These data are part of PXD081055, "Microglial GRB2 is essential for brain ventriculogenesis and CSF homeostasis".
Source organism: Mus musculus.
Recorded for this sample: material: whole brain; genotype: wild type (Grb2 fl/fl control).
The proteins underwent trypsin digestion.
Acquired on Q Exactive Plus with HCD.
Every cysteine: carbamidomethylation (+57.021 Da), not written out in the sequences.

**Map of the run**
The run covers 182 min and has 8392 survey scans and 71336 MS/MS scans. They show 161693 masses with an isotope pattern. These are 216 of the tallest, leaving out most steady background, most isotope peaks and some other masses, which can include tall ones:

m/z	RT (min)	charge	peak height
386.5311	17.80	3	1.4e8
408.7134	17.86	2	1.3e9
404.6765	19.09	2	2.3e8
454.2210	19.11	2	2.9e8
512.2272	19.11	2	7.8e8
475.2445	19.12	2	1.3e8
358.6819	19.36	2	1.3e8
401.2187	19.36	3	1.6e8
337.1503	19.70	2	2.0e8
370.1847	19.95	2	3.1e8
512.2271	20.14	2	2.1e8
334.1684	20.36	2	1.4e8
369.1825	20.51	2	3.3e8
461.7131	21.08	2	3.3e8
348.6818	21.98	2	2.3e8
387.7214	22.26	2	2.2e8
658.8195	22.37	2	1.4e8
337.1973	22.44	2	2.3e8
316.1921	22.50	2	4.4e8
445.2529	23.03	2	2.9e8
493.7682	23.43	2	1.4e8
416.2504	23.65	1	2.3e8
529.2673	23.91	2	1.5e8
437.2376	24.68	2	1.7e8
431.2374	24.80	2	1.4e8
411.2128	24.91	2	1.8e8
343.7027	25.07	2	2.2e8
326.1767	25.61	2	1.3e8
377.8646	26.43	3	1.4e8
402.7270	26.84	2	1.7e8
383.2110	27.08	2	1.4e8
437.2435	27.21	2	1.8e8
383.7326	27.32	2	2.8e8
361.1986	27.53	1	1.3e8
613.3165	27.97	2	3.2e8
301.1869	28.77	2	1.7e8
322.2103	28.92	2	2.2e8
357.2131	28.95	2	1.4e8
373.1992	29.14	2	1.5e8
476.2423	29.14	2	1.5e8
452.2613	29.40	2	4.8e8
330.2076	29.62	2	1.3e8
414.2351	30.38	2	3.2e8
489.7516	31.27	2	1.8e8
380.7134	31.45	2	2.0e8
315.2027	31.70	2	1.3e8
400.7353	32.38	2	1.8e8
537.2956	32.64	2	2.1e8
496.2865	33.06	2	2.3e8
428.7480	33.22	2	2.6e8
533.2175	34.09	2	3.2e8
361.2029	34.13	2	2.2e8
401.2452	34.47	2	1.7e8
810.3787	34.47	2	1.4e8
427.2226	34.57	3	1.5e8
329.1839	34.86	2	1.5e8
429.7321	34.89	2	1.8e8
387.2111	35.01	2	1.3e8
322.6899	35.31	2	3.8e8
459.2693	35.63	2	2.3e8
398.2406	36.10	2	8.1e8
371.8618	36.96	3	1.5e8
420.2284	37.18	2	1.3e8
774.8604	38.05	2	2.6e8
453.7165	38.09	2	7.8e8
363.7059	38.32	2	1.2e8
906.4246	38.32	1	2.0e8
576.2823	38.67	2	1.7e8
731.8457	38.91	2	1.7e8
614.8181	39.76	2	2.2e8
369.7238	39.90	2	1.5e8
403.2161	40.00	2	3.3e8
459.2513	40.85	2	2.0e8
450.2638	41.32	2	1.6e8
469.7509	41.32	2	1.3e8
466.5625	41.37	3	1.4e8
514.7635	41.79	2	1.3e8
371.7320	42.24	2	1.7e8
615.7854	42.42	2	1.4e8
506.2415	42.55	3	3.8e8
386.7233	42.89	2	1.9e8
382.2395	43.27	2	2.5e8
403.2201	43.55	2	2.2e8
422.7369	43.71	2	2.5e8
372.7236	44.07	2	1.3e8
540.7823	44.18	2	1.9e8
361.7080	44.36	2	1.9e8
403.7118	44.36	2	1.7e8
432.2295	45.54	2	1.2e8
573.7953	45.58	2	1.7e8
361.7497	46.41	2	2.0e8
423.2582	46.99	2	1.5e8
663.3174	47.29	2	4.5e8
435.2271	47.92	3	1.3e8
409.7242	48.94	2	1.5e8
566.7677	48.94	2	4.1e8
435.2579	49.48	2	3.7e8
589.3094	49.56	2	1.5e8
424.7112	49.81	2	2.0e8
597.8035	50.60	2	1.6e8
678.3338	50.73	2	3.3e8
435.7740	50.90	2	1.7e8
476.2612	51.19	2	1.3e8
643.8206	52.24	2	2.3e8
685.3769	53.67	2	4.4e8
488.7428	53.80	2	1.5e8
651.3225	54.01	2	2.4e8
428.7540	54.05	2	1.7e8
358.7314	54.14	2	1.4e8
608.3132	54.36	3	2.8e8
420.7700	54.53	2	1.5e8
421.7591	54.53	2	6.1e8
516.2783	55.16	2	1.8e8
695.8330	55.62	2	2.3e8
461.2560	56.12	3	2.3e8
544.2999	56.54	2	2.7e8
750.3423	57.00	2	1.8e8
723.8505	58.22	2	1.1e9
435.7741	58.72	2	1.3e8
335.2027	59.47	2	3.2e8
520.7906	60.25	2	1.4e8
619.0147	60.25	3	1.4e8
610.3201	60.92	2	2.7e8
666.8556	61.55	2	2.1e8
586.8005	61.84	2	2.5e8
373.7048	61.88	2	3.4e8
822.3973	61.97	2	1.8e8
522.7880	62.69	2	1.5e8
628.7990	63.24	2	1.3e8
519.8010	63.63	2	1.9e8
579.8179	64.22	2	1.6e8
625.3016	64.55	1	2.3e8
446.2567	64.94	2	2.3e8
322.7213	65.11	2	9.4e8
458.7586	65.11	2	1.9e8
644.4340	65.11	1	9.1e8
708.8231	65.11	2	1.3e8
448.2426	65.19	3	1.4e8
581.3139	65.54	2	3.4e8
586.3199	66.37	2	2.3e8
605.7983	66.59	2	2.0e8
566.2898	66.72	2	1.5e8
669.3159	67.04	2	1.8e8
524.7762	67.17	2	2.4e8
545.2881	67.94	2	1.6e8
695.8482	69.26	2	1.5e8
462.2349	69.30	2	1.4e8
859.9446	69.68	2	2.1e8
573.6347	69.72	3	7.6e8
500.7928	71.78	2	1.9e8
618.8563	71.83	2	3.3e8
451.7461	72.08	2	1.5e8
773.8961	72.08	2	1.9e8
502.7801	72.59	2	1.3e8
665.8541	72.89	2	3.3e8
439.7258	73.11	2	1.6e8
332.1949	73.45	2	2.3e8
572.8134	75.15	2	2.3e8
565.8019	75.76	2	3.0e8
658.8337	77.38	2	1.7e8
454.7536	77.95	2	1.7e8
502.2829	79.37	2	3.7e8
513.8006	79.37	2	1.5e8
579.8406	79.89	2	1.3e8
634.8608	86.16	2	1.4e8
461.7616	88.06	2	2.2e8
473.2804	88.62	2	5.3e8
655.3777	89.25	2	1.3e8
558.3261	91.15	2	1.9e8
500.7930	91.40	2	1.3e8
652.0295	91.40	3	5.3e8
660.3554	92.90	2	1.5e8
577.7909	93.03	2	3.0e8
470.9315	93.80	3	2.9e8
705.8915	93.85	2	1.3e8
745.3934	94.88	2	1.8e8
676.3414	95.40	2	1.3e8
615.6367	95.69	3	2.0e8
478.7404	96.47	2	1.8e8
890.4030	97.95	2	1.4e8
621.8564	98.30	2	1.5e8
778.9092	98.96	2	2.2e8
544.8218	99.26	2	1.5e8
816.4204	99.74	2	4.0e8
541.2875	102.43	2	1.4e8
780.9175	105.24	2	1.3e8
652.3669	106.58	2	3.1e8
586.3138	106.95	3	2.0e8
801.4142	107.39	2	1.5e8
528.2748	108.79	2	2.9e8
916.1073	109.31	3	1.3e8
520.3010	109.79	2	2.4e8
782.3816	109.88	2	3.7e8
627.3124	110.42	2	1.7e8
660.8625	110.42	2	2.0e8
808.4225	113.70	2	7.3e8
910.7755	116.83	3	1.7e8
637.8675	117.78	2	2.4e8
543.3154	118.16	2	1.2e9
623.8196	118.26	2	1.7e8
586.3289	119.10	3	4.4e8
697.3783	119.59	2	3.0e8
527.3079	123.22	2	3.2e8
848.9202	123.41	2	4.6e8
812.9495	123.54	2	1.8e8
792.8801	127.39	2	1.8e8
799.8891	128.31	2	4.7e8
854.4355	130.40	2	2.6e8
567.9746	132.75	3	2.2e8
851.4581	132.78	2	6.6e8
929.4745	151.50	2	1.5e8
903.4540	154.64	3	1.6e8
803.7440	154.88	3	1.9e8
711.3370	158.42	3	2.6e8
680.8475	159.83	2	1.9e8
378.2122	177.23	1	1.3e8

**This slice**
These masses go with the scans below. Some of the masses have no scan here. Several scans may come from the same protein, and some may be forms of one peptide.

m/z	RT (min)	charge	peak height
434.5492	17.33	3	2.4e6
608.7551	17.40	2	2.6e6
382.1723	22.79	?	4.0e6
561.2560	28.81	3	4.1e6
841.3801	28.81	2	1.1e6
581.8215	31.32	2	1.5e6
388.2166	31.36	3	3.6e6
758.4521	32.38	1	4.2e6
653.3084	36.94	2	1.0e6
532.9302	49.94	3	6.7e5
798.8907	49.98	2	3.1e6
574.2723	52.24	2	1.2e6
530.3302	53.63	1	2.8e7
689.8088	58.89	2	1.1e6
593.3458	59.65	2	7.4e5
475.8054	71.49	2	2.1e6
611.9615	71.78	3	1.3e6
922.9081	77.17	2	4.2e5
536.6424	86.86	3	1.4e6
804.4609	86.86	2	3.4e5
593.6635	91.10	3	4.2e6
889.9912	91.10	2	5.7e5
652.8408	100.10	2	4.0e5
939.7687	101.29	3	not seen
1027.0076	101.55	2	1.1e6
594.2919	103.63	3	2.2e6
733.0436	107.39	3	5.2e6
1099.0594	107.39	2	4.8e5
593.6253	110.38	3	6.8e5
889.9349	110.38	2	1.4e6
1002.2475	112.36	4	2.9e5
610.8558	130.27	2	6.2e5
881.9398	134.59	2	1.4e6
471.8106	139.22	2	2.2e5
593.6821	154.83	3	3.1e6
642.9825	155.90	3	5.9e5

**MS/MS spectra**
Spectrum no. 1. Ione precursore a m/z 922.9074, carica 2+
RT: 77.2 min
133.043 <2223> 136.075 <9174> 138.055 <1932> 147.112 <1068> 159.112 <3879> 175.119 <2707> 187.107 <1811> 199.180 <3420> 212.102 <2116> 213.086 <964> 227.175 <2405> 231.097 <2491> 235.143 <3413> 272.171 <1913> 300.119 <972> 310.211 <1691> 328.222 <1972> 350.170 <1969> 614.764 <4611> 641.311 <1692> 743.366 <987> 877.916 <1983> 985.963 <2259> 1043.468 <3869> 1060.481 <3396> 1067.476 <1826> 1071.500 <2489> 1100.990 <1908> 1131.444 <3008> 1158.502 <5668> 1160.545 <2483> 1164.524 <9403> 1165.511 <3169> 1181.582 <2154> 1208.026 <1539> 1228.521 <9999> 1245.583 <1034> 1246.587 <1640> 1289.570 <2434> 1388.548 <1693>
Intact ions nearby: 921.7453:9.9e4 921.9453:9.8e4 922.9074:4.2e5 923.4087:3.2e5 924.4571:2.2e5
Identified fragments:
- y1+ +K, 147.112
- y5+, 641.311
- y10+, 1228.521
- y10++, 614.764
- y11+ +C, 1388.548
- b2+ +LL, 227.175
- b3+ +T, 328.222
- y10-CH4SO+, 1164.524
- b3-H2O+, 310.211
- a2+, 199.180
- immonium C(cam), 133.043
- immonium Y, 136.075
Peptide: LLTECPPM(+15.99)MDTEYTK
Certainty: 50%
Competing matches: LLTECPPMM(+15.99)DTEYTK - 40%
The fragments leave the site open.

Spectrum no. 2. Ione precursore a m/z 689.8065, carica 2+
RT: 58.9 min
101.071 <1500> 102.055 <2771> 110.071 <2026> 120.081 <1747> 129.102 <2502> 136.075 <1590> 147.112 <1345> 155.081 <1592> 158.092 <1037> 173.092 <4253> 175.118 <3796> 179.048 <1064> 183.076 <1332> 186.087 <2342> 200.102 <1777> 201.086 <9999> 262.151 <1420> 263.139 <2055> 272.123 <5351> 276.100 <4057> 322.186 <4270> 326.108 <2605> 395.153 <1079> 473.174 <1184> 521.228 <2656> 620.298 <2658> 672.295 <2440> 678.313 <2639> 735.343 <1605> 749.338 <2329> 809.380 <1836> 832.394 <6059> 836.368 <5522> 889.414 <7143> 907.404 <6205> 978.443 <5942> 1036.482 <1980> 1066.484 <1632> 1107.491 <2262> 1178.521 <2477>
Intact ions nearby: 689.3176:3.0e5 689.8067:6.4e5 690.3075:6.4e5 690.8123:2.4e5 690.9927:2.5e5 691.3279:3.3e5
Identified fragments:
- y1+ +R, 175.118
- y3+ +WC, 521.228
- y4+ +V, 620.298
- y5+ +E, 749.338
- y6+ +S, 836.368
- y7+ +A, 907.404
- y8+ +A, 978.443
- y9+ +E, 1107.491
- y10+ +A, 1178.521
- b2+ +AE, 201.086
- b3+ +A, 272.123
- y1-NH3+, 158.092
- b2-H2O+, 183.076
- a2+, 173.092
- immonium E, 102.055
Peptide: AEAEAASEVWCR
Certainty: 99%
Competing matches: none close

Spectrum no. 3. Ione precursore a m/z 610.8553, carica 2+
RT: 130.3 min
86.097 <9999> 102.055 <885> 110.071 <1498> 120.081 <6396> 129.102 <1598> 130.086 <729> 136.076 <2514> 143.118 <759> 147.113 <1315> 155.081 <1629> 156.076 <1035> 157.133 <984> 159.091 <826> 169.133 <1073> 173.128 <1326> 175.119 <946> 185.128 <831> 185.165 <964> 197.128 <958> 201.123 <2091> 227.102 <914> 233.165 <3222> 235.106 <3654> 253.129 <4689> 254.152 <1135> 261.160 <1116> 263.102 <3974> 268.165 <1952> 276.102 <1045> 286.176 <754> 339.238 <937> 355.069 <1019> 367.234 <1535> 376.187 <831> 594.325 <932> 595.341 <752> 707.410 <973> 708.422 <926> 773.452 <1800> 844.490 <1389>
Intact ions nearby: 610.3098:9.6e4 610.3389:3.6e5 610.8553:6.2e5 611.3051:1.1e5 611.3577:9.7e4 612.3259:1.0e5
Identified fragments:
- y1+ +H, 156.076
- y2+ +P, 253.129
- y5+ +VEI, 594.325
- y6+ +I, 707.410
- b2+ +FL, 261.160
- a2+, 233.165
- internal GP, 155.081
- internal PV-CO, 169.133
- internal PV, 197.128
- internal GPV, 254.152
- internal LGP, 268.165
- internal LGPV, 367.234
- immonium L/I, 86.097
- immonium E, 102.055
- immonium H, 110.071
- immonium F, 120.081
Peptide: FLGPVIVEIPH
Certainty: 99%
Competing matches: none close

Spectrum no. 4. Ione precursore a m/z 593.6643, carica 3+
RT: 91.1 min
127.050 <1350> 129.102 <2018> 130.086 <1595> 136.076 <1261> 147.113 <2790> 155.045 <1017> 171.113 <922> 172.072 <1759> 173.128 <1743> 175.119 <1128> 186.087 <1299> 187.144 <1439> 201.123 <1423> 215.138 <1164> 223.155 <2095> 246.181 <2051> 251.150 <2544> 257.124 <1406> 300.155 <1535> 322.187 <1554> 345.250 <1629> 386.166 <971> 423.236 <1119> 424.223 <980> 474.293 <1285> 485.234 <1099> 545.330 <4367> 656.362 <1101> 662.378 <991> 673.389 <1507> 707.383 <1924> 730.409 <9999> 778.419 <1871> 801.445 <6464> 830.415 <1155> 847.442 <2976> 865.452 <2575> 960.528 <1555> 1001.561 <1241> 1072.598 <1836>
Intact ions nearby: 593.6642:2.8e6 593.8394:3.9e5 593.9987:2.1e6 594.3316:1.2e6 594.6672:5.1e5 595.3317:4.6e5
Identified fragments:
- y1+ +K, 147.113
- y2+ +V, 246.181
- y3+ +V, 345.250
- y3++, 173.128
- y4+ +E, 474.293
- y5+ +A, 545.330
- y6+ +Q, 673.389
- y7+ +G, 730.409
- y8+ +A, 801.445
- y10+ +SL, 1001.561
- y11+ +A, 1072.598
- b2+ +GN, 172.072
- b7+, 707.383
- b8+ +A, 778.419
- b9+ +S, 865.452
- y1-H2O+, 129.102
- y1-NH3+, 130.086
- y6-NH3+, 656.362
- b2-NH3+, 155.045
- b9-H2O+, 847.442
- b9-H2O++, 424.223
- b10-H2O+, 960.528
- internal GQ, 186.087
- internal SL, 201.123
- internal LH-CO, 223.155
- internal LH, 251.150
- internal AGQ, 257.124
- internal AEV, 300.155
- internal ALH, 322.187
- internal GQAE, 386.166
- internal TALH, 423.236
Peptide: GNTALHIASLAGQAEVVK
Certainty: 99%
Competing matches: none close

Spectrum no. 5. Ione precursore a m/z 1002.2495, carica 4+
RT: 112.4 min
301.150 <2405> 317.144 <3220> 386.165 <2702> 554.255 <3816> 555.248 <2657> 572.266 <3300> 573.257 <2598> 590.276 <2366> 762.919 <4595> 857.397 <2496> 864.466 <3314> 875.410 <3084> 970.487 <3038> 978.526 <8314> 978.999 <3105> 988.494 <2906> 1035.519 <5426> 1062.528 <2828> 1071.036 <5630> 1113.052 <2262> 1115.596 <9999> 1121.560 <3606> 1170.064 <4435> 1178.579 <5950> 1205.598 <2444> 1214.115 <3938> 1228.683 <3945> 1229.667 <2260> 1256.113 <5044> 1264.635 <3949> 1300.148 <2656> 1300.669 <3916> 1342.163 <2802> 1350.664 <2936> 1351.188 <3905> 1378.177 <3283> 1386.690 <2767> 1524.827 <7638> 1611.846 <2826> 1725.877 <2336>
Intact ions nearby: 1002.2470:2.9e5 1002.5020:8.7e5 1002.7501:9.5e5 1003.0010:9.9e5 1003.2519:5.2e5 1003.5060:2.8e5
Identified fragments:
- y8+, 978.526
- y9+ +H, 1115.596
- y10+ +L, 1228.683
- y13+ +PQA, 1524.827
- y13++, 762.919
- y14+ +S, 1611.846
- y15+ +N, 1725.877
- y18++ +NTE, 1035.519
- y19++ +A, 1071.036
- y20++ +T, 1121.560
- y21++ +N, 1178.579
- y22++ +A, 1214.115
- y23++ +T, 1264.635
- y24++ +A, 1300.148
- y25++ +T, 1350.664
- b3+ +TNT, 317.144
- b6+ +SSV, 590.276
- y19-NH3++, 1062.528
- y20-NH3++, 1113.052
- y21-NH3++, 1170.064
- y22-NH3++, 1205.598
- y23-NH3++, 1256.113
- y25-NH3++, 1342.163
- b4-H2O+, 386.165
- b6-H2O+, 572.266
- b6-NH3+, 573.257
- b9-H2O+, 875.410
- b10-H2O+, 988.494
- internal TQA, 301.150
Peptide: TNTSSVTTTITQATATANTANTENSPQALHNSQFLLTR
Certainty: 90%
Competing matches: none close

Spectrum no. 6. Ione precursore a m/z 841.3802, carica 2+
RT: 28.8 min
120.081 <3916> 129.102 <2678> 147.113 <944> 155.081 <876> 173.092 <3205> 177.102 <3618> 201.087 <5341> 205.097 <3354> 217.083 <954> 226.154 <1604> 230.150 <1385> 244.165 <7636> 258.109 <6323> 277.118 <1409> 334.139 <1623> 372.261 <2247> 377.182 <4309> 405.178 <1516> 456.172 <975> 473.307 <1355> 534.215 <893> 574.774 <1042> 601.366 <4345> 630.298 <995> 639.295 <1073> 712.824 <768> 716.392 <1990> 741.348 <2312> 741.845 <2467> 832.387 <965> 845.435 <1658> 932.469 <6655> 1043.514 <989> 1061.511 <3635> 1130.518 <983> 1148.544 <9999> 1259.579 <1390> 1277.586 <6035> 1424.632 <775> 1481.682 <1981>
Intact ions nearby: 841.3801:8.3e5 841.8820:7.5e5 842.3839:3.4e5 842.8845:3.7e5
Identified fragments:
- y1+ +K, 147.113
- y2+ +P, 244.165
- y3+ +K, 372.261
- y4+ +T, 473.307
- y6+ +GA, 601.366
- y7+ +D, 716.392
- y8+ +E, 845.435
- y9+ +S, 932.469
- y10+ +E, 1061.511
- y11+ +S, 1148.544
- y11++, 574.774
- y12+ +E, 1277.586
- y12++, 639.295
- y13++ +F, 712.824
- y14+ +G, 1481.682
- y14++, 741.348
- b2+ +AE, 201.087
- b3+ +G, 258.109
- b4+ +F, 405.178
- b5+ +E, 534.215
- y1-H2O+, 129.102
- y2-H2O+, 226.154
- y12-H2O+, 1259.579
- a2+, 173.092
- a4+, 377.182
- internal GF-CO, 177.102
- internal GF, 205.097
- internal ES, 217.083
- internal TK, 230.150
- internal FE, 277.118
- internal EGF, 334.139
- immonium F, 120.081
- y14++ iso1, 741.845
Peptide: AEGFESESEDGATKPK
Certainty: 99%
Competing matches: none close

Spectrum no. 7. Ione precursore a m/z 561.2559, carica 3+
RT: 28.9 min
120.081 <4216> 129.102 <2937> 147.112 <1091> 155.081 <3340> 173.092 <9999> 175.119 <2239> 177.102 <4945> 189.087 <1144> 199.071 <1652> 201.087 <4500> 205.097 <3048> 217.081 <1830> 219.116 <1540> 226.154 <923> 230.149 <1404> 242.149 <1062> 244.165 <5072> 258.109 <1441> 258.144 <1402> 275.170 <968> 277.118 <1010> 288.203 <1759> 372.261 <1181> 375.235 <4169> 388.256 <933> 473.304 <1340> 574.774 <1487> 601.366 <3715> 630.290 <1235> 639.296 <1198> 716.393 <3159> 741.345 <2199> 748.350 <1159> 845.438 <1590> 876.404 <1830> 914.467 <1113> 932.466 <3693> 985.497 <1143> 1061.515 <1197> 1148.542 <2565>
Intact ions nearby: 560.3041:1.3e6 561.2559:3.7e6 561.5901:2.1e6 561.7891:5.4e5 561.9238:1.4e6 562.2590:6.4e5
Same neutral mass as scan 6, in a different charge state and at about the same time. Shared peaks include that scan's y7+, y8+, y9+, y10+, y11+, y11++, y12++ and y14++.
Identified fragments:
- y1+ +K, 147.112
- y2+ +P, 244.165
- y3+ +K, 372.261
- y4+ +T, 473.304
- y6+ +GA, 601.366
- y7+ +D, 716.393
- y8+ +E, 845.438
- y9+ +S, 932.466
- y10+ +E, 1061.515
- y11+ +S, 1148.542
- y11++, 574.774
- y12++ +E, 639.296
- y14++ +GF, 741.345
- b2+ +AE, 201.087
- b3+ +G, 258.109
- y1-H2O+, 129.102
- y2-H2O+, 226.154
- y12-H2O++, 630.290
- a2+, 173.092
- internal GF-CO, 177.102
- internal ES-CO, 189.087
- internal ES-H2O, 199.071
- internal GF, 205.097
- internal ES, 217.081
- internal TK, 230.149
- internal FE, 277.118
- immonium F, 120.081
Peptide: AEGFESESEDGATKPK
Certainty: 99%
Competing matches: none close

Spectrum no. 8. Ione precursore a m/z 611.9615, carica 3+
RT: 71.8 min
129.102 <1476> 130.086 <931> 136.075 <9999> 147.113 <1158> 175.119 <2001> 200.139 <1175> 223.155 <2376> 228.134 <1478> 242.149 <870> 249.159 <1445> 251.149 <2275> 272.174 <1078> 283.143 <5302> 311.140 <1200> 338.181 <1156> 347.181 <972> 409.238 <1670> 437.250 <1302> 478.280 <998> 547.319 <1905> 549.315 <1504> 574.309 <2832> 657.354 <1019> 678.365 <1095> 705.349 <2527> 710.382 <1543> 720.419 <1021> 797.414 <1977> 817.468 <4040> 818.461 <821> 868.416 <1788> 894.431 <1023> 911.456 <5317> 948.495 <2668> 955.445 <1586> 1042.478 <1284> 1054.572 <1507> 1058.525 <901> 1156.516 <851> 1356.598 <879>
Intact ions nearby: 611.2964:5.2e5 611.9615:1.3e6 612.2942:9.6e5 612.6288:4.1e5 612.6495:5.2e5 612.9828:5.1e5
Identified fragments:
- y1+ +R, 175.119
- y2+ +Y, 338.181
- y3+ +V, 437.250
- y4+ +H, 574.309
- y5+ +M, 705.349
- y6+ +Y, 868.416
- y7+ +S, 955.445
- y8+ +S, 1042.478
- y9+ +N, 1156.516
- y11+ +AE, 1356.598
- b2+ +HL, 251.149
- b4+ +NL, 478.280
- b5+ +A, 549.315
- b3-H2O+, 347.181
- a2+, 223.155
- internal LN-CO, 200.139
- internal LN, 228.134
- immonium Y, 136.075
Peptide: HLNLAENSSYMHVYR
Certainty: 99%
Competing matches: none close

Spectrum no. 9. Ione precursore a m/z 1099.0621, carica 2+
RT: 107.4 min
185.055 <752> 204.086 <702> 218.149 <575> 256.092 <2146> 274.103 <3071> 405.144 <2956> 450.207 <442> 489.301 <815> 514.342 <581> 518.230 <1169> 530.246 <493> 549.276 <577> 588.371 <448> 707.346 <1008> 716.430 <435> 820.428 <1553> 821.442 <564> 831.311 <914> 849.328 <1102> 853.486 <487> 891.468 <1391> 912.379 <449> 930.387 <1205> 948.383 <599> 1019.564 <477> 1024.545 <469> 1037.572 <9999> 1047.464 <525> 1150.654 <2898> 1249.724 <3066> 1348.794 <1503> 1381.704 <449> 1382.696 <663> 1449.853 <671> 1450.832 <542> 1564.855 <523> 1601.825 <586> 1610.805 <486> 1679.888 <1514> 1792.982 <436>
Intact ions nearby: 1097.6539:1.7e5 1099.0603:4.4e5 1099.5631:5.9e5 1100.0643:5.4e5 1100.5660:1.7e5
Identified fragments:
- y2+ +AK, 218.149
- y5+ +SAL, 489.301
- y6+ +V, 588.371
- y7+ +Q, 716.430
- y8+ +H, 853.486
- y10+ +PS, 1037.572
- y11+ +I, 1150.654
- y12+ +V, 1249.724
- y13+ +V, 1348.794
- y14+ +T, 1449.853
- y15+ +D, 1564.855
- y16+ +D, 1679.888
- y17+ +I, 1792.982
- b3+ +DSA, 274.103
- b4+ +M, 405.144
- b5+ +I, 518.230
- b8+ +DDT, 849.328
- b10+ +VV, 1047.464
- y10-H2O+, 1019.564
- b2-H2O+, 185.055
- b3-H2O+, 256.092
- b8-H2O+, 831.311
- b9-H2O+, 930.387
- internal PSHQ, 450.207
- internal PSHQV, 549.276
Peptide: DSAMIDDTVVIPSHQVSALAK
Certainty: 99%
Competing matches: none close

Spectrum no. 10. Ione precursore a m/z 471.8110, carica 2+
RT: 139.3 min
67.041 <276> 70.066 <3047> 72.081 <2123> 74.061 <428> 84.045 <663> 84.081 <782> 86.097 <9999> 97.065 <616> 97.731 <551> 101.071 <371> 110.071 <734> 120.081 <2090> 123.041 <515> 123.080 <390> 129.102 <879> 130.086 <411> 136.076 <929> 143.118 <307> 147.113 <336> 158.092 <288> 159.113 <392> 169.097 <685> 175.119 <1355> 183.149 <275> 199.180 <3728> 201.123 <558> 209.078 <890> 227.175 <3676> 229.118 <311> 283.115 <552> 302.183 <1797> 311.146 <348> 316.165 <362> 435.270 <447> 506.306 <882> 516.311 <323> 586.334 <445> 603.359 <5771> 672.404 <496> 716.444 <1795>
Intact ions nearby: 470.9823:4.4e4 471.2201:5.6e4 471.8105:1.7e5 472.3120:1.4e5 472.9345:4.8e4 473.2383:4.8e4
Identified fragments:
- y1+ +R, 175.119
- y3+ +FL, 435.270
- y4+ +A, 506.306
- y5+ +P, 603.359
- y5++, 302.183
- y6+ +L, 716.444
- b2+ +LL, 227.175
- y1-NH3+, 158.092
- y5-NH3+, 586.334
- a2+, 199.180
- internal PA, 169.097
- internal PAF, 316.165
- immonium P, 70.066
- immonium L/I, 86.097
- immonium F, 120.081
Peptide: LLLPAFLR
Certainty: 99%
Competing matches: none close

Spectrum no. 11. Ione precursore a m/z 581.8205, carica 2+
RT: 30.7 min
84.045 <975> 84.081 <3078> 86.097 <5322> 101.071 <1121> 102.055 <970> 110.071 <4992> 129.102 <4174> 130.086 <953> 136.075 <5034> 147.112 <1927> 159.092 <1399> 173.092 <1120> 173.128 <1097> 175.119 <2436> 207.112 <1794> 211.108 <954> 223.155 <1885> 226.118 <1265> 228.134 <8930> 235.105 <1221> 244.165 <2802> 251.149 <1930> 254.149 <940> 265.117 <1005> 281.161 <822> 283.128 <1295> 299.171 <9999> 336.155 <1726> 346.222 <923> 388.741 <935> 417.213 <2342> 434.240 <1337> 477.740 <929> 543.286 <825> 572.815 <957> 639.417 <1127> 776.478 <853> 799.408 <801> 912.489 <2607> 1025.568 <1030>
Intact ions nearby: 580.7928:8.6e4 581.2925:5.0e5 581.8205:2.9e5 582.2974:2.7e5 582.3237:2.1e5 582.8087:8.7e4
Identified fragments:
- y1+ +R, 175.119
- y5+, 543.286
- y7+ +QQ, 799.408
- y8+ +L, 912.489
- y9+ +L, 1025.568
- b2+ +HL, 251.149
- b3-H2O+, 346.222
- a2+, 223.155
- precursor-H2O++, 572.815
- immonium E-H2O, 84.045
- immonium L/I, 86.097
- immonium Q, 101.071
- immonium E, 102.055
- immonium H, 110.071
Peptide: HLLQQPAAER
Certainty: 99%
Competing matches: none close

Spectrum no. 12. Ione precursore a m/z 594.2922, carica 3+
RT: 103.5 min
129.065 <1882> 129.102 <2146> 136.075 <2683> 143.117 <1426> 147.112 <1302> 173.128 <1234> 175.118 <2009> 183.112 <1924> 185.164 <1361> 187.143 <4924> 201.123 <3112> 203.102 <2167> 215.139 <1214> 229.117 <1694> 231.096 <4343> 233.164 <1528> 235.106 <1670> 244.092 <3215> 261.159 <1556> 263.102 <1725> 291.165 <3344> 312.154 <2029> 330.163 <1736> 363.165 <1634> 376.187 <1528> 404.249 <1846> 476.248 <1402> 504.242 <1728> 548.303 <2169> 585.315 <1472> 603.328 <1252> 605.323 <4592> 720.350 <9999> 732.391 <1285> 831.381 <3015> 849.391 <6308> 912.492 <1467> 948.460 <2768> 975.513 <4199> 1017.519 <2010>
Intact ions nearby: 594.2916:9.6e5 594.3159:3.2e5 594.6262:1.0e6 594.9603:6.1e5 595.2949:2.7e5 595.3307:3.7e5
Identified fragments: -
Peptide: none found

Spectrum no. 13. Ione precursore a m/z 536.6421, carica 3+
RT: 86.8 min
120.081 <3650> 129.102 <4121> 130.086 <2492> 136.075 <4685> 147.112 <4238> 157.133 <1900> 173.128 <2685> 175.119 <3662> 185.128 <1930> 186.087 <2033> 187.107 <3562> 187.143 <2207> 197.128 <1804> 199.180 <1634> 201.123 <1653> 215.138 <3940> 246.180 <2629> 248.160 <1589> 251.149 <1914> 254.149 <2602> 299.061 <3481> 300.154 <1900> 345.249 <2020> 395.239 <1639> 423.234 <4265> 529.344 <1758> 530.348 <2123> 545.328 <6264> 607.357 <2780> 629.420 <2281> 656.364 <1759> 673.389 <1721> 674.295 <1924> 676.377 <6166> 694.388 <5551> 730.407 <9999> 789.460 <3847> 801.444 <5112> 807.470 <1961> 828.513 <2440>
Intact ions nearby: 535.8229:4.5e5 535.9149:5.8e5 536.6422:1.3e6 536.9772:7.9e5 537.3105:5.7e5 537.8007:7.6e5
Against scan 4, the neutral mass is about 171.07 Da lighter. Recurring here: that scan's y1+, y2+, y3+, y3++, y5+, y6+, y7+ and y8+. Moved by the same mass: scan 4's b8+ to 607.357 (b6+ here), b9+ to 694.388 (b7+ here).
Identified fragments:
- y1+ +K, 147.112
- y2+ +V, 246.180
- y3+ +V, 345.249
- y3++, 173.128
- y5+ +AE, 545.328
- y6+ +Q, 673.389
- y7+ +G, 730.407
- y8+ +A, 801.444
- b4+, 423.234
- b6+ +IA, 607.357
- b7+ +S, 694.388
- b8+ +L, 807.470
- y1-H2O+, 129.102
- y1-NH3+, 130.086
- y6-NH3+, 656.364
- b7-H2O+, 676.377
- b8-H2O+, 789.460
- a4+, 395.239
- internal AL-CO, 157.133
- internal AL, 185.128
- internal GQ, 186.087
- internal SL, 201.123
- internal LH, 251.149
- internal AEV, 300.154
Peptide: TALHIASLAGQAEVVK
Certainty: 98%
Competing matches: none close

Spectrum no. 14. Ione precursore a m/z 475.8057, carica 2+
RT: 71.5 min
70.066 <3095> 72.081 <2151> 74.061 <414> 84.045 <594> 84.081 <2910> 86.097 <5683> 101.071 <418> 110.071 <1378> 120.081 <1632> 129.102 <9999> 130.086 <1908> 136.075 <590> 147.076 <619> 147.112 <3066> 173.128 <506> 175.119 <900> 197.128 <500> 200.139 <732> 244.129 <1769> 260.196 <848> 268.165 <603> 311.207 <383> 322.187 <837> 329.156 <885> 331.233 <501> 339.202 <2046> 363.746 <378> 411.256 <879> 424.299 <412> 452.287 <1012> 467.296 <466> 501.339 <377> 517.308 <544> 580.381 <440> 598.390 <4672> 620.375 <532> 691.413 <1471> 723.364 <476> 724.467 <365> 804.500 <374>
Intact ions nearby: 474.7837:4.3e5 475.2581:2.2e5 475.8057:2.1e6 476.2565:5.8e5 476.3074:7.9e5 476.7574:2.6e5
Identified fragments:
- y1+ +K, 147.112
- y2+ +I, 260.196
- y3+ +A, 331.233
- y5+ +GL, 501.339
- y6+ +P, 598.390
- y7++ +K, 363.746
- b6+, 620.375
- b7+ +A, 691.413
- b8+ +I, 804.500
- y1-H2O+, 129.102
- y1-NH3+, 130.086
- a1+, 84.045
- a2+, 197.128
- precursor-NH3++, 467.296
- internal PGL, 268.165
- internal PGLA, 339.202
- internal PGLAI, 452.287
- immonium P, 70.066
- immonium K-NH3, 84.081
- immonium L/I, 86.097
- immonium Q, 101.071
Peptide: (-17.03)-QLKPGLAIK
Certainty: 99%
Competing matches: none close

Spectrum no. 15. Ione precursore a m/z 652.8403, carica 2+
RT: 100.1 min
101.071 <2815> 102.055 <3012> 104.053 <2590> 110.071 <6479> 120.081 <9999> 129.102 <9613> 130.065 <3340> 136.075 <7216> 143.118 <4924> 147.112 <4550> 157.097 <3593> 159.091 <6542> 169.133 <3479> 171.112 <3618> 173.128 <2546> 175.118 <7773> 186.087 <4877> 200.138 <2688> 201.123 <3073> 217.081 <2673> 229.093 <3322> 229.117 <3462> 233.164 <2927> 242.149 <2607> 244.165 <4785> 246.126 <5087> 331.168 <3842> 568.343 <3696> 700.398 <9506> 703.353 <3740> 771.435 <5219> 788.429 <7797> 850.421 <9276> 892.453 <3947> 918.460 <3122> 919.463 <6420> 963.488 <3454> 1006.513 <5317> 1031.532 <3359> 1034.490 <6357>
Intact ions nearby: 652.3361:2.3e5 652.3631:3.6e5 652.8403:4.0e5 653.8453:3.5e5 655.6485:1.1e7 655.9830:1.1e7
Identified fragments:
- y1+ +R, 175.118
- y6+, 703.353
- y7+ +F, 850.421
- y9+ +GV, 1006.513
- b2+ +AN, 186.087
- immonium F, 120.081
Peptide: ANLGVFTVCAPR
Certainty: 90%
Competing matches: none close

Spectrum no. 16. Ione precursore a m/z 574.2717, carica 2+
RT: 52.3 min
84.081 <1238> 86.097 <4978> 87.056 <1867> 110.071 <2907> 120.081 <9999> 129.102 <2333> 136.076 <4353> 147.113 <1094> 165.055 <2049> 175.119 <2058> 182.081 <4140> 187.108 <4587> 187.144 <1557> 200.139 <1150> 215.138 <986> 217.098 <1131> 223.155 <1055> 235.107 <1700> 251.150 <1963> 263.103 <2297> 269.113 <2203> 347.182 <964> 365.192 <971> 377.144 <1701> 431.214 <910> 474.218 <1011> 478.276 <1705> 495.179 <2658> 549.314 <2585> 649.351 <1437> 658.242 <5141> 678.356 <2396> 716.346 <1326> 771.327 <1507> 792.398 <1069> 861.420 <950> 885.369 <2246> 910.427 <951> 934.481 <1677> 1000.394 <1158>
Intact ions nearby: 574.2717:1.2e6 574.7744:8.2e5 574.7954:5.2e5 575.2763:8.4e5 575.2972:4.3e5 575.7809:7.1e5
Relative to scan 8, this peptide measures about 686.33 Da lighter. The peaks in common include that scan's b2+, b4+ and b5+. Moved by the same mass: that scan's y6+ to 182.081 (y1+ here), y7+ to 269.113 (y2+ here).
Identified fragments:
- y1+ +Y, 182.081
- y2+ +S, 269.113
- b2+ +HL, 251.150
- b3+ +N, 365.192
- b4+ +L, 478.276
- b5+ +A, 549.314
- b6+ +E, 678.356
- b7+ +N, 792.398
- b3-H2O+, 347.182
- b8-H2O+, 861.420
- b8-H2O++, 431.214
- a2+, 223.155
- immonium L/I, 86.097
- immonium N, 87.056
- immonium H, 110.071
- immonium Y, 136.076
Peptide: HLNLAENSSY
Certainty: 99%
Competing matches: none close

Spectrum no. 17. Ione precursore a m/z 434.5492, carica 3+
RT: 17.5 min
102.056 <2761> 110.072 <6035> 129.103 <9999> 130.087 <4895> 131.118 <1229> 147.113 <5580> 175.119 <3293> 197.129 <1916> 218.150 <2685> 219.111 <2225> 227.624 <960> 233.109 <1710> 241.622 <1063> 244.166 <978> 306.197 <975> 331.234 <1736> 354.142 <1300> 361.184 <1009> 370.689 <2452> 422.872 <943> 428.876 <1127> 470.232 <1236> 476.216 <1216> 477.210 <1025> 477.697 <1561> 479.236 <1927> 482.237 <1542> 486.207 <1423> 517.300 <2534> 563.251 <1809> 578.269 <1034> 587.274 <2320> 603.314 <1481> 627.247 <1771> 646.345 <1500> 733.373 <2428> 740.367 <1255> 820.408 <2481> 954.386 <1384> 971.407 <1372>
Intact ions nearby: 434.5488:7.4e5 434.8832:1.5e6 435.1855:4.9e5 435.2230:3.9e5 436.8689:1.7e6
Identified fragments:
- y1+ +K, 147.113
- y2+ +A, 218.150
- y3+ +L, 331.234
- y5+ +GE, 517.300
- y6+ +E, 646.345
- y7+ +S, 733.373
- y8+ +S, 820.408
- y9++ +H, 479.236
- y11++ +SE, 587.274
- b4+, 482.237
- b4++, 241.622
- b9+, 971.407
- b9++, 486.207
- b11++ +LA, 578.269
- y1-H2O+, 129.103
- y1-NH3+, 130.087
- y9-H2O++, 470.232
- b4-NH3++, 233.109
- b9-NH3+, 954.386
- b9-NH3++, 477.697
- precursor-NH3+++, 428.876
- internal SEH, 354.142
- immonium E, 102.056
- immonium H, 110.072
Peptide: KSEHSSEGELAK
Certainty: 99%
Competing matches: none close

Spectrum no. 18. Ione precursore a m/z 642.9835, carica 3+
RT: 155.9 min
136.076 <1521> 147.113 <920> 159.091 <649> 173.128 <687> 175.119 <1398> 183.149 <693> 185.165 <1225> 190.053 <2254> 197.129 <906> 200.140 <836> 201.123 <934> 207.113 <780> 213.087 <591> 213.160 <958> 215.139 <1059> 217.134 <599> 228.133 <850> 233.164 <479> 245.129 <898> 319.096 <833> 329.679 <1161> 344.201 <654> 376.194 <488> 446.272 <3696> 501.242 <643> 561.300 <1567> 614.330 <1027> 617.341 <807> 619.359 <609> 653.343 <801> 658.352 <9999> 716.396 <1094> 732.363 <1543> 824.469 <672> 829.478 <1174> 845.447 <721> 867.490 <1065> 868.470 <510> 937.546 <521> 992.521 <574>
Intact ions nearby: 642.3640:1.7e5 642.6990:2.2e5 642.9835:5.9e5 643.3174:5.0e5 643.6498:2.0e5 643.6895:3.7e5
Identified fragments:
- y1+ +K, 147.113
- y7+, 867.490
- b1+ +(+42.01)-M(+15.99), 190.053
- b2+ +E, 319.096
- immonium Y, 136.076
Peptide: (+42.01)-M(+15.99)ELSDANLQTLTEYLK
Certainty: 90%
Competing matches: none close

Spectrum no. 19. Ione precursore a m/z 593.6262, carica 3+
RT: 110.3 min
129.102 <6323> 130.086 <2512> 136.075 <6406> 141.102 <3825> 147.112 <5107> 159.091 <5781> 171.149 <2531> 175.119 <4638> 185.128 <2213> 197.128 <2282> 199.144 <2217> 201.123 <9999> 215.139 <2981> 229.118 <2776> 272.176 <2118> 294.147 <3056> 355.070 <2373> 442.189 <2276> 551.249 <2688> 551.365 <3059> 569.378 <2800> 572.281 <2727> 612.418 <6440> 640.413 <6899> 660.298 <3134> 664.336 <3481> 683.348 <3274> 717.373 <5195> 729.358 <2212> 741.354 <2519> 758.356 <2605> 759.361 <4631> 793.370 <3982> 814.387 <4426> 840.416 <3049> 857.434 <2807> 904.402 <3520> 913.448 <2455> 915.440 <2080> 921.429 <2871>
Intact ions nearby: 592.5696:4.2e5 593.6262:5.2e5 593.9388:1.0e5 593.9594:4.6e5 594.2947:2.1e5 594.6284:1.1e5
Identified fragments:
- y1+ +K, 147.112
- y2+ +M(+15.99), 294.147
- y4+ +QE, 551.249
- y5+ +I, 664.336
- y6+ +E, 793.370
- y7+ +Q, 921.429
- b6+, 660.298
- b7+ +V, 759.361
- y1-H2O+, 129.102
- y1-NH3+, 130.086
- y7-CH4SO+, 857.434
- y7-NH3+, 904.402
- b7-H2O+, 741.354
- b8-H2O+, 840.416
- a2+, 272.176
- immonium W, 159.091
Peptide: LWGTSDVVQEIQEM(+15.99)K
Certainty: 99%
Competing matches: none close

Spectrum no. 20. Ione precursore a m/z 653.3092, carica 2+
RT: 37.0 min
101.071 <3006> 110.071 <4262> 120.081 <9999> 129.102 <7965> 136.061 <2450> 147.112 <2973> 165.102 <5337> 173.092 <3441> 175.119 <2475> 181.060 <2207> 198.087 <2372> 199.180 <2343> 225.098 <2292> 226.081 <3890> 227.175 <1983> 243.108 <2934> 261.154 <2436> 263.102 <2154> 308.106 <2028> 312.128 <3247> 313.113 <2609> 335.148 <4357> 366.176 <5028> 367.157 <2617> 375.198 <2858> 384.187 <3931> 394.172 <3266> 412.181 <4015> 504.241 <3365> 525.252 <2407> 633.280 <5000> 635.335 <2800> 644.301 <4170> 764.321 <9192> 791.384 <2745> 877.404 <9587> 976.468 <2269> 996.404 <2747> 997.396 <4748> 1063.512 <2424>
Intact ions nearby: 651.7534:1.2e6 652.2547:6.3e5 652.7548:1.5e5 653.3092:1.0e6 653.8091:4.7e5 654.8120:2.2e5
Identified fragments:
- y1+ +K, 147.112
- y2+ +N, 261.154
- y3+ +N, 375.198
- y4+ +E, 504.241
- y5+ +E, 633.280
- y6+ +M, 764.321
- y7+ +L, 877.404
- y8+ +V, 976.468
- y9+ +S, 1063.512
- b2+ +QN, 243.108
- y1-H2O+, 129.102
- b2-H2O+, 225.098
- b2-NH3+, 226.081
- b3-H2O+, 312.128
- b3-NH3+, 313.113
- b4-NH3+, 412.181
- a1+, 101.071
- precursor-H2O++, 644.301
Peptide: QNSVLMEENNK
Certainty: 99%
Competing matches: none close

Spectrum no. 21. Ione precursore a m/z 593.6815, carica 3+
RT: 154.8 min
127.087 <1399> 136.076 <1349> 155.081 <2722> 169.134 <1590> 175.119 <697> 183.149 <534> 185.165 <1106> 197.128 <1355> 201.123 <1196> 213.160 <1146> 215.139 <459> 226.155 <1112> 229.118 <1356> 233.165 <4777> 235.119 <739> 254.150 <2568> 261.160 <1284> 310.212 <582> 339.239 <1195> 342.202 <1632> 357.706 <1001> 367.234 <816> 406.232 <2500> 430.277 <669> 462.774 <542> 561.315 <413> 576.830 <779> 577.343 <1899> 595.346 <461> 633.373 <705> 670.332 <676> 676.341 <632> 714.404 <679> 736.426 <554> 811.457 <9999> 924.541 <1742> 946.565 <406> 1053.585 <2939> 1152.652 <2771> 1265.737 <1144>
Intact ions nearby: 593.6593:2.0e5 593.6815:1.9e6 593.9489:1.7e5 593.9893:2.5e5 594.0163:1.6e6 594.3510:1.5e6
Compared with scan 3, this peptide measures about 558.33 Da heavier. The peaks in common include scan 3's b2+. Shifted by that mass: scan 3's y1+ to 714.404 (y6+ here), y2+ to 811.457 (y7+ here), y5+ to 1152.652 (y10+ here), y6+ to 1265.737 (y11+ here).
Identified fragments:
- y1+ +R, 175.119
- y4+ +AAL, 430.277
- y5+ +F, 577.343
- y6+ +H, 714.404
- y6++, 357.706
- y7+ +P, 811.457
- y7++, 406.232
- y8+ +I, 924.541
- y8++, 462.774
- y9+ +E, 1053.585
- y10+ +V, 1152.652
- y10++, 576.830
- y11+ +I, 1265.737
- y11++, 633.373
- b2+ +FL, 261.160
- a2+, 233.165
- internal GP-CO, 127.087
- internal GP, 155.081
- internal PV-CO, 169.134
- internal VI-CO, 185.165
- internal PV, 197.128
- internal VE-CO, 201.123
- internal VI, 213.160
- internal VE, 229.118
- internal PH, 235.119
- internal GPV, 254.150
- internal PVI, 310.212
- internal IVE, 342.202
- internal LGPV, 367.234
Peptide: FLGPVIVEIPHFAALR
Certainty: 99%
Competing matches: none close

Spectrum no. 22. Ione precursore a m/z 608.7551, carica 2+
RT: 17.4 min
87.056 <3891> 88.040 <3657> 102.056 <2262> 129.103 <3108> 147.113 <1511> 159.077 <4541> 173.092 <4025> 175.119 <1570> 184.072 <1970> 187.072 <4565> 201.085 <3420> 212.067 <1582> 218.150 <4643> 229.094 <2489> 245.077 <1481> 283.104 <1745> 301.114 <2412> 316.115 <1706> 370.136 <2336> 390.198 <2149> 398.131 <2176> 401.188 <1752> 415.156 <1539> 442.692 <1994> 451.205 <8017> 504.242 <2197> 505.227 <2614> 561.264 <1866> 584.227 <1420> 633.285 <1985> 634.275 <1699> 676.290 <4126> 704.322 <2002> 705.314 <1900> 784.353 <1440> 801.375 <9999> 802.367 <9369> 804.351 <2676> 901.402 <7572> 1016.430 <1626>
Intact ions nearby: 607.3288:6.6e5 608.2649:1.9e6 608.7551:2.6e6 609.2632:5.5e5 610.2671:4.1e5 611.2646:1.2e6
Identified fragments:
- y1+ +R, 175.119
- y4+ +EQE, 561.264
- y5+ +D, 676.290
- y6+ +Q, 804.351
- y7+ +P, 901.402
- y7++, 451.205
- y8+ +D, 1016.430
- b2+ +AE, 201.085
- b3+ +D, 316.115
- y7-NH3++, 442.692
- a2+, 173.092
- immonium D, 88.040
- immonium E, 102.056
Peptide: AEDPQDEQER
Certainty: 99%
Competing matches: none close

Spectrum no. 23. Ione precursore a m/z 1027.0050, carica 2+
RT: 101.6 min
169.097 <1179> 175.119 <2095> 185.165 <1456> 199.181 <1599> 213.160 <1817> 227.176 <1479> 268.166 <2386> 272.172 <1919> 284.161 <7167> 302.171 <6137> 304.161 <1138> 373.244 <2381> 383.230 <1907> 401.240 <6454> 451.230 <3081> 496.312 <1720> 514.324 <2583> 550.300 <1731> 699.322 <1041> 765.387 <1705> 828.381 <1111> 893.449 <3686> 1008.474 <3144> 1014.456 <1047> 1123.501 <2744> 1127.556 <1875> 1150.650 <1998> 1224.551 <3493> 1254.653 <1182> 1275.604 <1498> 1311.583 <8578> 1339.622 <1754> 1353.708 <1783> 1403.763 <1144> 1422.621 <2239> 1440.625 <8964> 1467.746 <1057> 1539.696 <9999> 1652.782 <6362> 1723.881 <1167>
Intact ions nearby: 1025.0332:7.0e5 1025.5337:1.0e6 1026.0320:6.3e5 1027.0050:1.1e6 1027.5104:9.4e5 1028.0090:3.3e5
Identified fragments:
- y1+ +R, 175.119
- y2+ +E, 304.161
- y3+ +F, 451.230
- y4+ +V, 550.300
- y6+ +SQ, 765.387
- y7+ +Q, 893.449
- y8+ +D, 1008.474
- y9+ +D, 1123.501
- y10+ +T, 1224.551
- y11+ +S, 1311.583
- y12+ +E, 1440.625
- y13+ +V, 1539.696
- y14+ +I, 1652.782
- b3+ +TSL, 302.171
- b4+ +V, 401.240
- b5+ +I, 514.324
- y12-H2O+, 1422.621
- b3-H2O+, 284.161
- b4-H2O+, 383.230
- b5-H2O+, 496.312
- a4+, 373.244
- internal LV-CO, 185.165
- internal LV, 213.160
Peptide: TSLVIVESTDDQSQVFER
Certainty: 99%
Competing matches: none close

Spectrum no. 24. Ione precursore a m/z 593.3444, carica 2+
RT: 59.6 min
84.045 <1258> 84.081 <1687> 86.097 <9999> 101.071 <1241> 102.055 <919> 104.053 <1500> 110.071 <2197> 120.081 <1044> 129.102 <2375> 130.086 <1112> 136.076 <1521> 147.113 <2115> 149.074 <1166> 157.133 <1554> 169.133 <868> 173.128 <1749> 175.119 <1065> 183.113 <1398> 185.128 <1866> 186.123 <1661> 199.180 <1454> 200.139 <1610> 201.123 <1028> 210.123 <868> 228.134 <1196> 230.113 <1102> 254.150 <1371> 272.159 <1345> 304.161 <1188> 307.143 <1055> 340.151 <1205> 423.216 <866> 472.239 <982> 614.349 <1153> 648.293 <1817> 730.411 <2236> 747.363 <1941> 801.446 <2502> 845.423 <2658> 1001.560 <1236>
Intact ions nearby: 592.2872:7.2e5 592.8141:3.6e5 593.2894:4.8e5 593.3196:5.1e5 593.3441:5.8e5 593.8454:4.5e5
Compared with scan 13, the neutral mass is about 422.23 Da lighter. The peaks in common include that scan's y1+, y7+ and y8+. Moved by the same mass: scan 13's b6+ to 185.128 (b2+ here), b7+ to 272.159 (b3+ here).
Identified fragments:
- y1+ +K, 147.113
- y7+, 730.411
- y8+ +A, 801.446
- y10+ +SL, 1001.560
- b2+ +IA, 185.128
- b3+ +S, 272.159
- y1-H2O+, 129.102
- y1-NH3+, 130.086
- b3-H2O+, 254.150
- a2+, 157.133
- immonium E-H2O, 84.045
- immonium K-NH3, 84.081
- immonium L/I, 86.097
- immonium Q, 101.071
- immonium E, 102.055
Peptide: IASLAGQAEVVK
Certainty: 90%
Competing matches: none close

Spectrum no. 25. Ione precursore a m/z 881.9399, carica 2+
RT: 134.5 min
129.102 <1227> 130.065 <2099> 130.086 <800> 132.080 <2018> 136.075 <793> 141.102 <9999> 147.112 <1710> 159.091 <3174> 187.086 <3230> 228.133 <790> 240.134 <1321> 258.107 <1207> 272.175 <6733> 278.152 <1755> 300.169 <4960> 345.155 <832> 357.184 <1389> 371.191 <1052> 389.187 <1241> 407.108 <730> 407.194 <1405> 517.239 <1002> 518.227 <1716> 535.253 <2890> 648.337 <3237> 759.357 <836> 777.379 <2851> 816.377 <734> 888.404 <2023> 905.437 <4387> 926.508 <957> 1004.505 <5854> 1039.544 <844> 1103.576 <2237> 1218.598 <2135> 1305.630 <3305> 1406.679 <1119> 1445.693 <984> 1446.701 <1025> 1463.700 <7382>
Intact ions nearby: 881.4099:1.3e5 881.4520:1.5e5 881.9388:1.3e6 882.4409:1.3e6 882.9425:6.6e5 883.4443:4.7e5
Compared with scan 19, this peptide measures about 15.99 Da lighter. Recurring here: that scan's y1+. Moved by the same mass: scan 19's y2+ to 278.152, y4+ to 535.253, y5+ to 648.337, y6+ to 777.379, y7+ to 905.437.
Identified fragments:
- y1+ +K, 147.112
- y2+ +M, 278.152
- y3+ +E, 407.194
- y4+ +Q, 535.253
- y5+ +I, 648.337
- y6+ +E, 777.379
- y7+ +Q, 905.437
- y8+ +V, 1004.505
- y9+ +V, 1103.576
- y10+ +D, 1218.598
- y11+ +S, 1305.630
- y12+ +T, 1406.679
- y13+ +G, 1463.700
- b2+ +LW, 300.169
- y1-H2O+, 129.102
- y1-NH3+, 130.086
- y3-H2O+, 389.187
- y4-H2O+, 517.239
- y4-NH3+, 518.227
- y7-NH3+, 888.404
- y13-H2O+, 1445.693
- a2+, 272.175
- internal VQ, 228.133
- internal QE, 258.107
- internal WGT, 345.155
- internal QEI, 371.191
- immonium W, 159.091
- y13-H2O+ iso1, 1446.701
Peptide: LWGTSDVVQEIQEMK
Certainty: 99%
Competing matches: none close

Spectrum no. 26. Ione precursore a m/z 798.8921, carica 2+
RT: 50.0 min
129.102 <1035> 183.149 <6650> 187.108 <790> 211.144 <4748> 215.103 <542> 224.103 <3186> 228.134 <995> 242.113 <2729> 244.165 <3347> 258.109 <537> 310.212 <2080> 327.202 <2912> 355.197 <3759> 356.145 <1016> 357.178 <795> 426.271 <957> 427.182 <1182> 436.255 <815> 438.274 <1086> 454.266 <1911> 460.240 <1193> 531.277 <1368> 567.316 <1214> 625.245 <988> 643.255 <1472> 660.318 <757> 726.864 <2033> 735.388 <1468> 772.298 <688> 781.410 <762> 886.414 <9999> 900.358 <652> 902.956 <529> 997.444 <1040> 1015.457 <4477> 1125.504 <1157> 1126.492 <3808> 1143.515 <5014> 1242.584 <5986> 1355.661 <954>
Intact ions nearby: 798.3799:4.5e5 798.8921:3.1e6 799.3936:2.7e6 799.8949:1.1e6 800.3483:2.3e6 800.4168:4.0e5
Identified fragments:
- y2+ +PK, 244.165
- y4+ +SE, 460.240
- y5+ +A, 531.277
- y6+ +E, 660.318
- y8+ +PE, 886.414
- y9+ +E, 1015.457
- y10+ +Q, 1143.515
- y11+ +V, 1242.584
- y12+ +I, 1355.661
- y13++ +P, 726.864
- b3+ +GSP, 242.113
- b4+ +I, 355.197
- b5+ +V, 454.266
- y1-H2O+, 129.102
- y9-H2O+, 997.444
- y10-H2O+, 1125.504
- y10-NH3+, 1126.492
- b3-H2O+, 224.103
- b5-H2O+, 436.255
- a4+, 327.202
- a5+, 426.271
- internal PI-CO, 183.149
- internal PI, 211.144
- internal VQ, 228.134
- internal QE, 258.109
- internal PIV, 310.212
- internal EPE, 356.145
- internal VQE, 357.178
- internal PEEA, 427.182
- internal PIVQ, 438.274
- internal PIVQE, 567.316
- internal PEEASE, 643.255
Peptide: GSPIVQEPEEASEPK
Certainty: 99%
Competing matches: none close

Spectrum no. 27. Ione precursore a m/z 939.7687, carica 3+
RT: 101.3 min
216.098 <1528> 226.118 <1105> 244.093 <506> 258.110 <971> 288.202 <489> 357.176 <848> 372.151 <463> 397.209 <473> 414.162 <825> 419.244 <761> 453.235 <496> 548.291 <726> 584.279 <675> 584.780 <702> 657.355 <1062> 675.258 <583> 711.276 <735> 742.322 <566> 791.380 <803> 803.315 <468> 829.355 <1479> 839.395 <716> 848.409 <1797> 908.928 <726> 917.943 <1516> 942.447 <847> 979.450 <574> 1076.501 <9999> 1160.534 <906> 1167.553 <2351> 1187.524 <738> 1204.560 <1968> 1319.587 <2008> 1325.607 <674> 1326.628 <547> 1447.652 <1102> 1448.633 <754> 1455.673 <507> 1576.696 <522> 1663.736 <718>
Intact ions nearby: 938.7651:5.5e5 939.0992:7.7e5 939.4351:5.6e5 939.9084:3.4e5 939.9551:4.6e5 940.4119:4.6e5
Identified fragments:
- y3+ +SYK, 397.209
- y6+ +SEE, 742.322
- y7+ +S, 829.355
- y10+ +PQI, 1167.553
- y10++, 584.279
- y12+ +GT, 1325.607
- b2+ +QE, 258.110
- b3+ +V, 357.176
- b9+, 942.447
- b4-NH3+, 453.235
- internal AGS, 216.098
- y10++ iso1, 584.780
Peptide: QEVIAGSPCSSLMEGTPQISSEESYK as its M+3 isotope
Certainty: 90%
Competing matches: none close

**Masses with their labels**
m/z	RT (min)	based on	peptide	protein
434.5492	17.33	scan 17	KSEHSSEGELAK	Bsg
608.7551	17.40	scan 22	AEDPQDEQER	Ank2
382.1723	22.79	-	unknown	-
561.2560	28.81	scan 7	AEGFESESEDGATKPK	Ank2
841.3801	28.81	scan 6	AEGFESESEDGATKPK	Ank2
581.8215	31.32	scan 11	HLLQQPAAER	Adgrl3
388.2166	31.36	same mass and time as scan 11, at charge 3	HLLQQPAAER	Adgrl3
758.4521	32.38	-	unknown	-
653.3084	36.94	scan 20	QNSVLMEENNK	Hap1
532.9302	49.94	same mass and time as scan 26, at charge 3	GSPIVQEPEEASEPK	Ank2
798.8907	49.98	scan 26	GSPIVQEPEEASEPK	Ank2
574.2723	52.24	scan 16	HLNLAENSSY	Pacsin1
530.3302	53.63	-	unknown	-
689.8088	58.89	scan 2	AEAEAASEVWCR	Agfg2
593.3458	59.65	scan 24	IASLAGQAEVVK	Ank2 (or a close relative)
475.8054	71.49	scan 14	(-17.03)-QLKPGLAIK	Ank2
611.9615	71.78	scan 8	HLNLAENSSYMHVYR	Pacsin1
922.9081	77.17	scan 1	LLTECPPM(+15.99)MDTEYTK (site uncertain)	Cse1l
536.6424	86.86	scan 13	TALHIASLAGQAEVVK	Ank2 (or a close relative)
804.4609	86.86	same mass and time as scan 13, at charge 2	TALHIASLAGQAEVVK	Ank2 (or a close relative)
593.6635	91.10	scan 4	GNTALHIASLAGQAEVVK	Ank2 (or a close relative)
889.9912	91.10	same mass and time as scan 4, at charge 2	GNTALHIASLAGQAEVVK	Ank2 (or a close relative)
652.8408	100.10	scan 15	ANLGVFTVCAPR	Smchd1
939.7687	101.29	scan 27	QEVIAGSPCSSLMEGTPQISSEESYK as its M+3 isotope	Ank2
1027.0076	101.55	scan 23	TSLVIVESTDDQSQVFER	Ank2
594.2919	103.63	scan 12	unknown	-
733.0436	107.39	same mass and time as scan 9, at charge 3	DSAMIDDTVVIPSHQVSALAK	Ank2
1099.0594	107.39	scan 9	DSAMIDDTVVIPSHQVSALAK	Ank2
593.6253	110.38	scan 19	LWGTSDVVQEIQEM(+15.99)K	Slc2a3
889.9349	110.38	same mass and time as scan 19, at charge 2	LWGTSDVVQEIQEM(+15.99)K	Slc2a3
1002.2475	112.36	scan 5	TNTSSVTTTITQATATANTANTENSPQALHNSQFLLTR	Kcmf1
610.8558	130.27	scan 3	FLGPVIVEIPH	Ank2 (or a close relative)
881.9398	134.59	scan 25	LWGTSDVVQEIQEMK	Slc2a3
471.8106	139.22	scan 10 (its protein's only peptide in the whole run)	LLLPAFLR	Rapgefl1 (rests on one peptide)
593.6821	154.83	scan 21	FLGPVIVEIPHFAALR	Ank2
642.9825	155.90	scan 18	(+42.01)-M(+15.99)ELSDANLQTLTEYLK	Cse1l

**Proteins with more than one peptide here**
- Scans 1 and 18: 2 peptides of Exportin-2 (Cse1l, Q9ERK4). These scans cover residues 1-16 and 849-863 of its 971 residues.
- Scans 3, 4, 6, 7, 9, 13, 14, 21, 22, 23, 24, 26 and 27: 12 peptides of Ankyrin-2 (Ank2, Q8C8R3). These scans cover residues 97-114, 918-938, 1040-1055, 1660-1668, 2170-2195, 3374-3389, 3512-3521, 3763-3777 and 3785-3802 of its 3898 residues. 4 of the peptides could also come from a close relative.
- Scans 8 and 16: 2 peptides of Protein kinase C and casein kinase substrate in neurons protein 1 (Pacsin1, Q61644). These scans cover residues 252-266 of its 441 residues.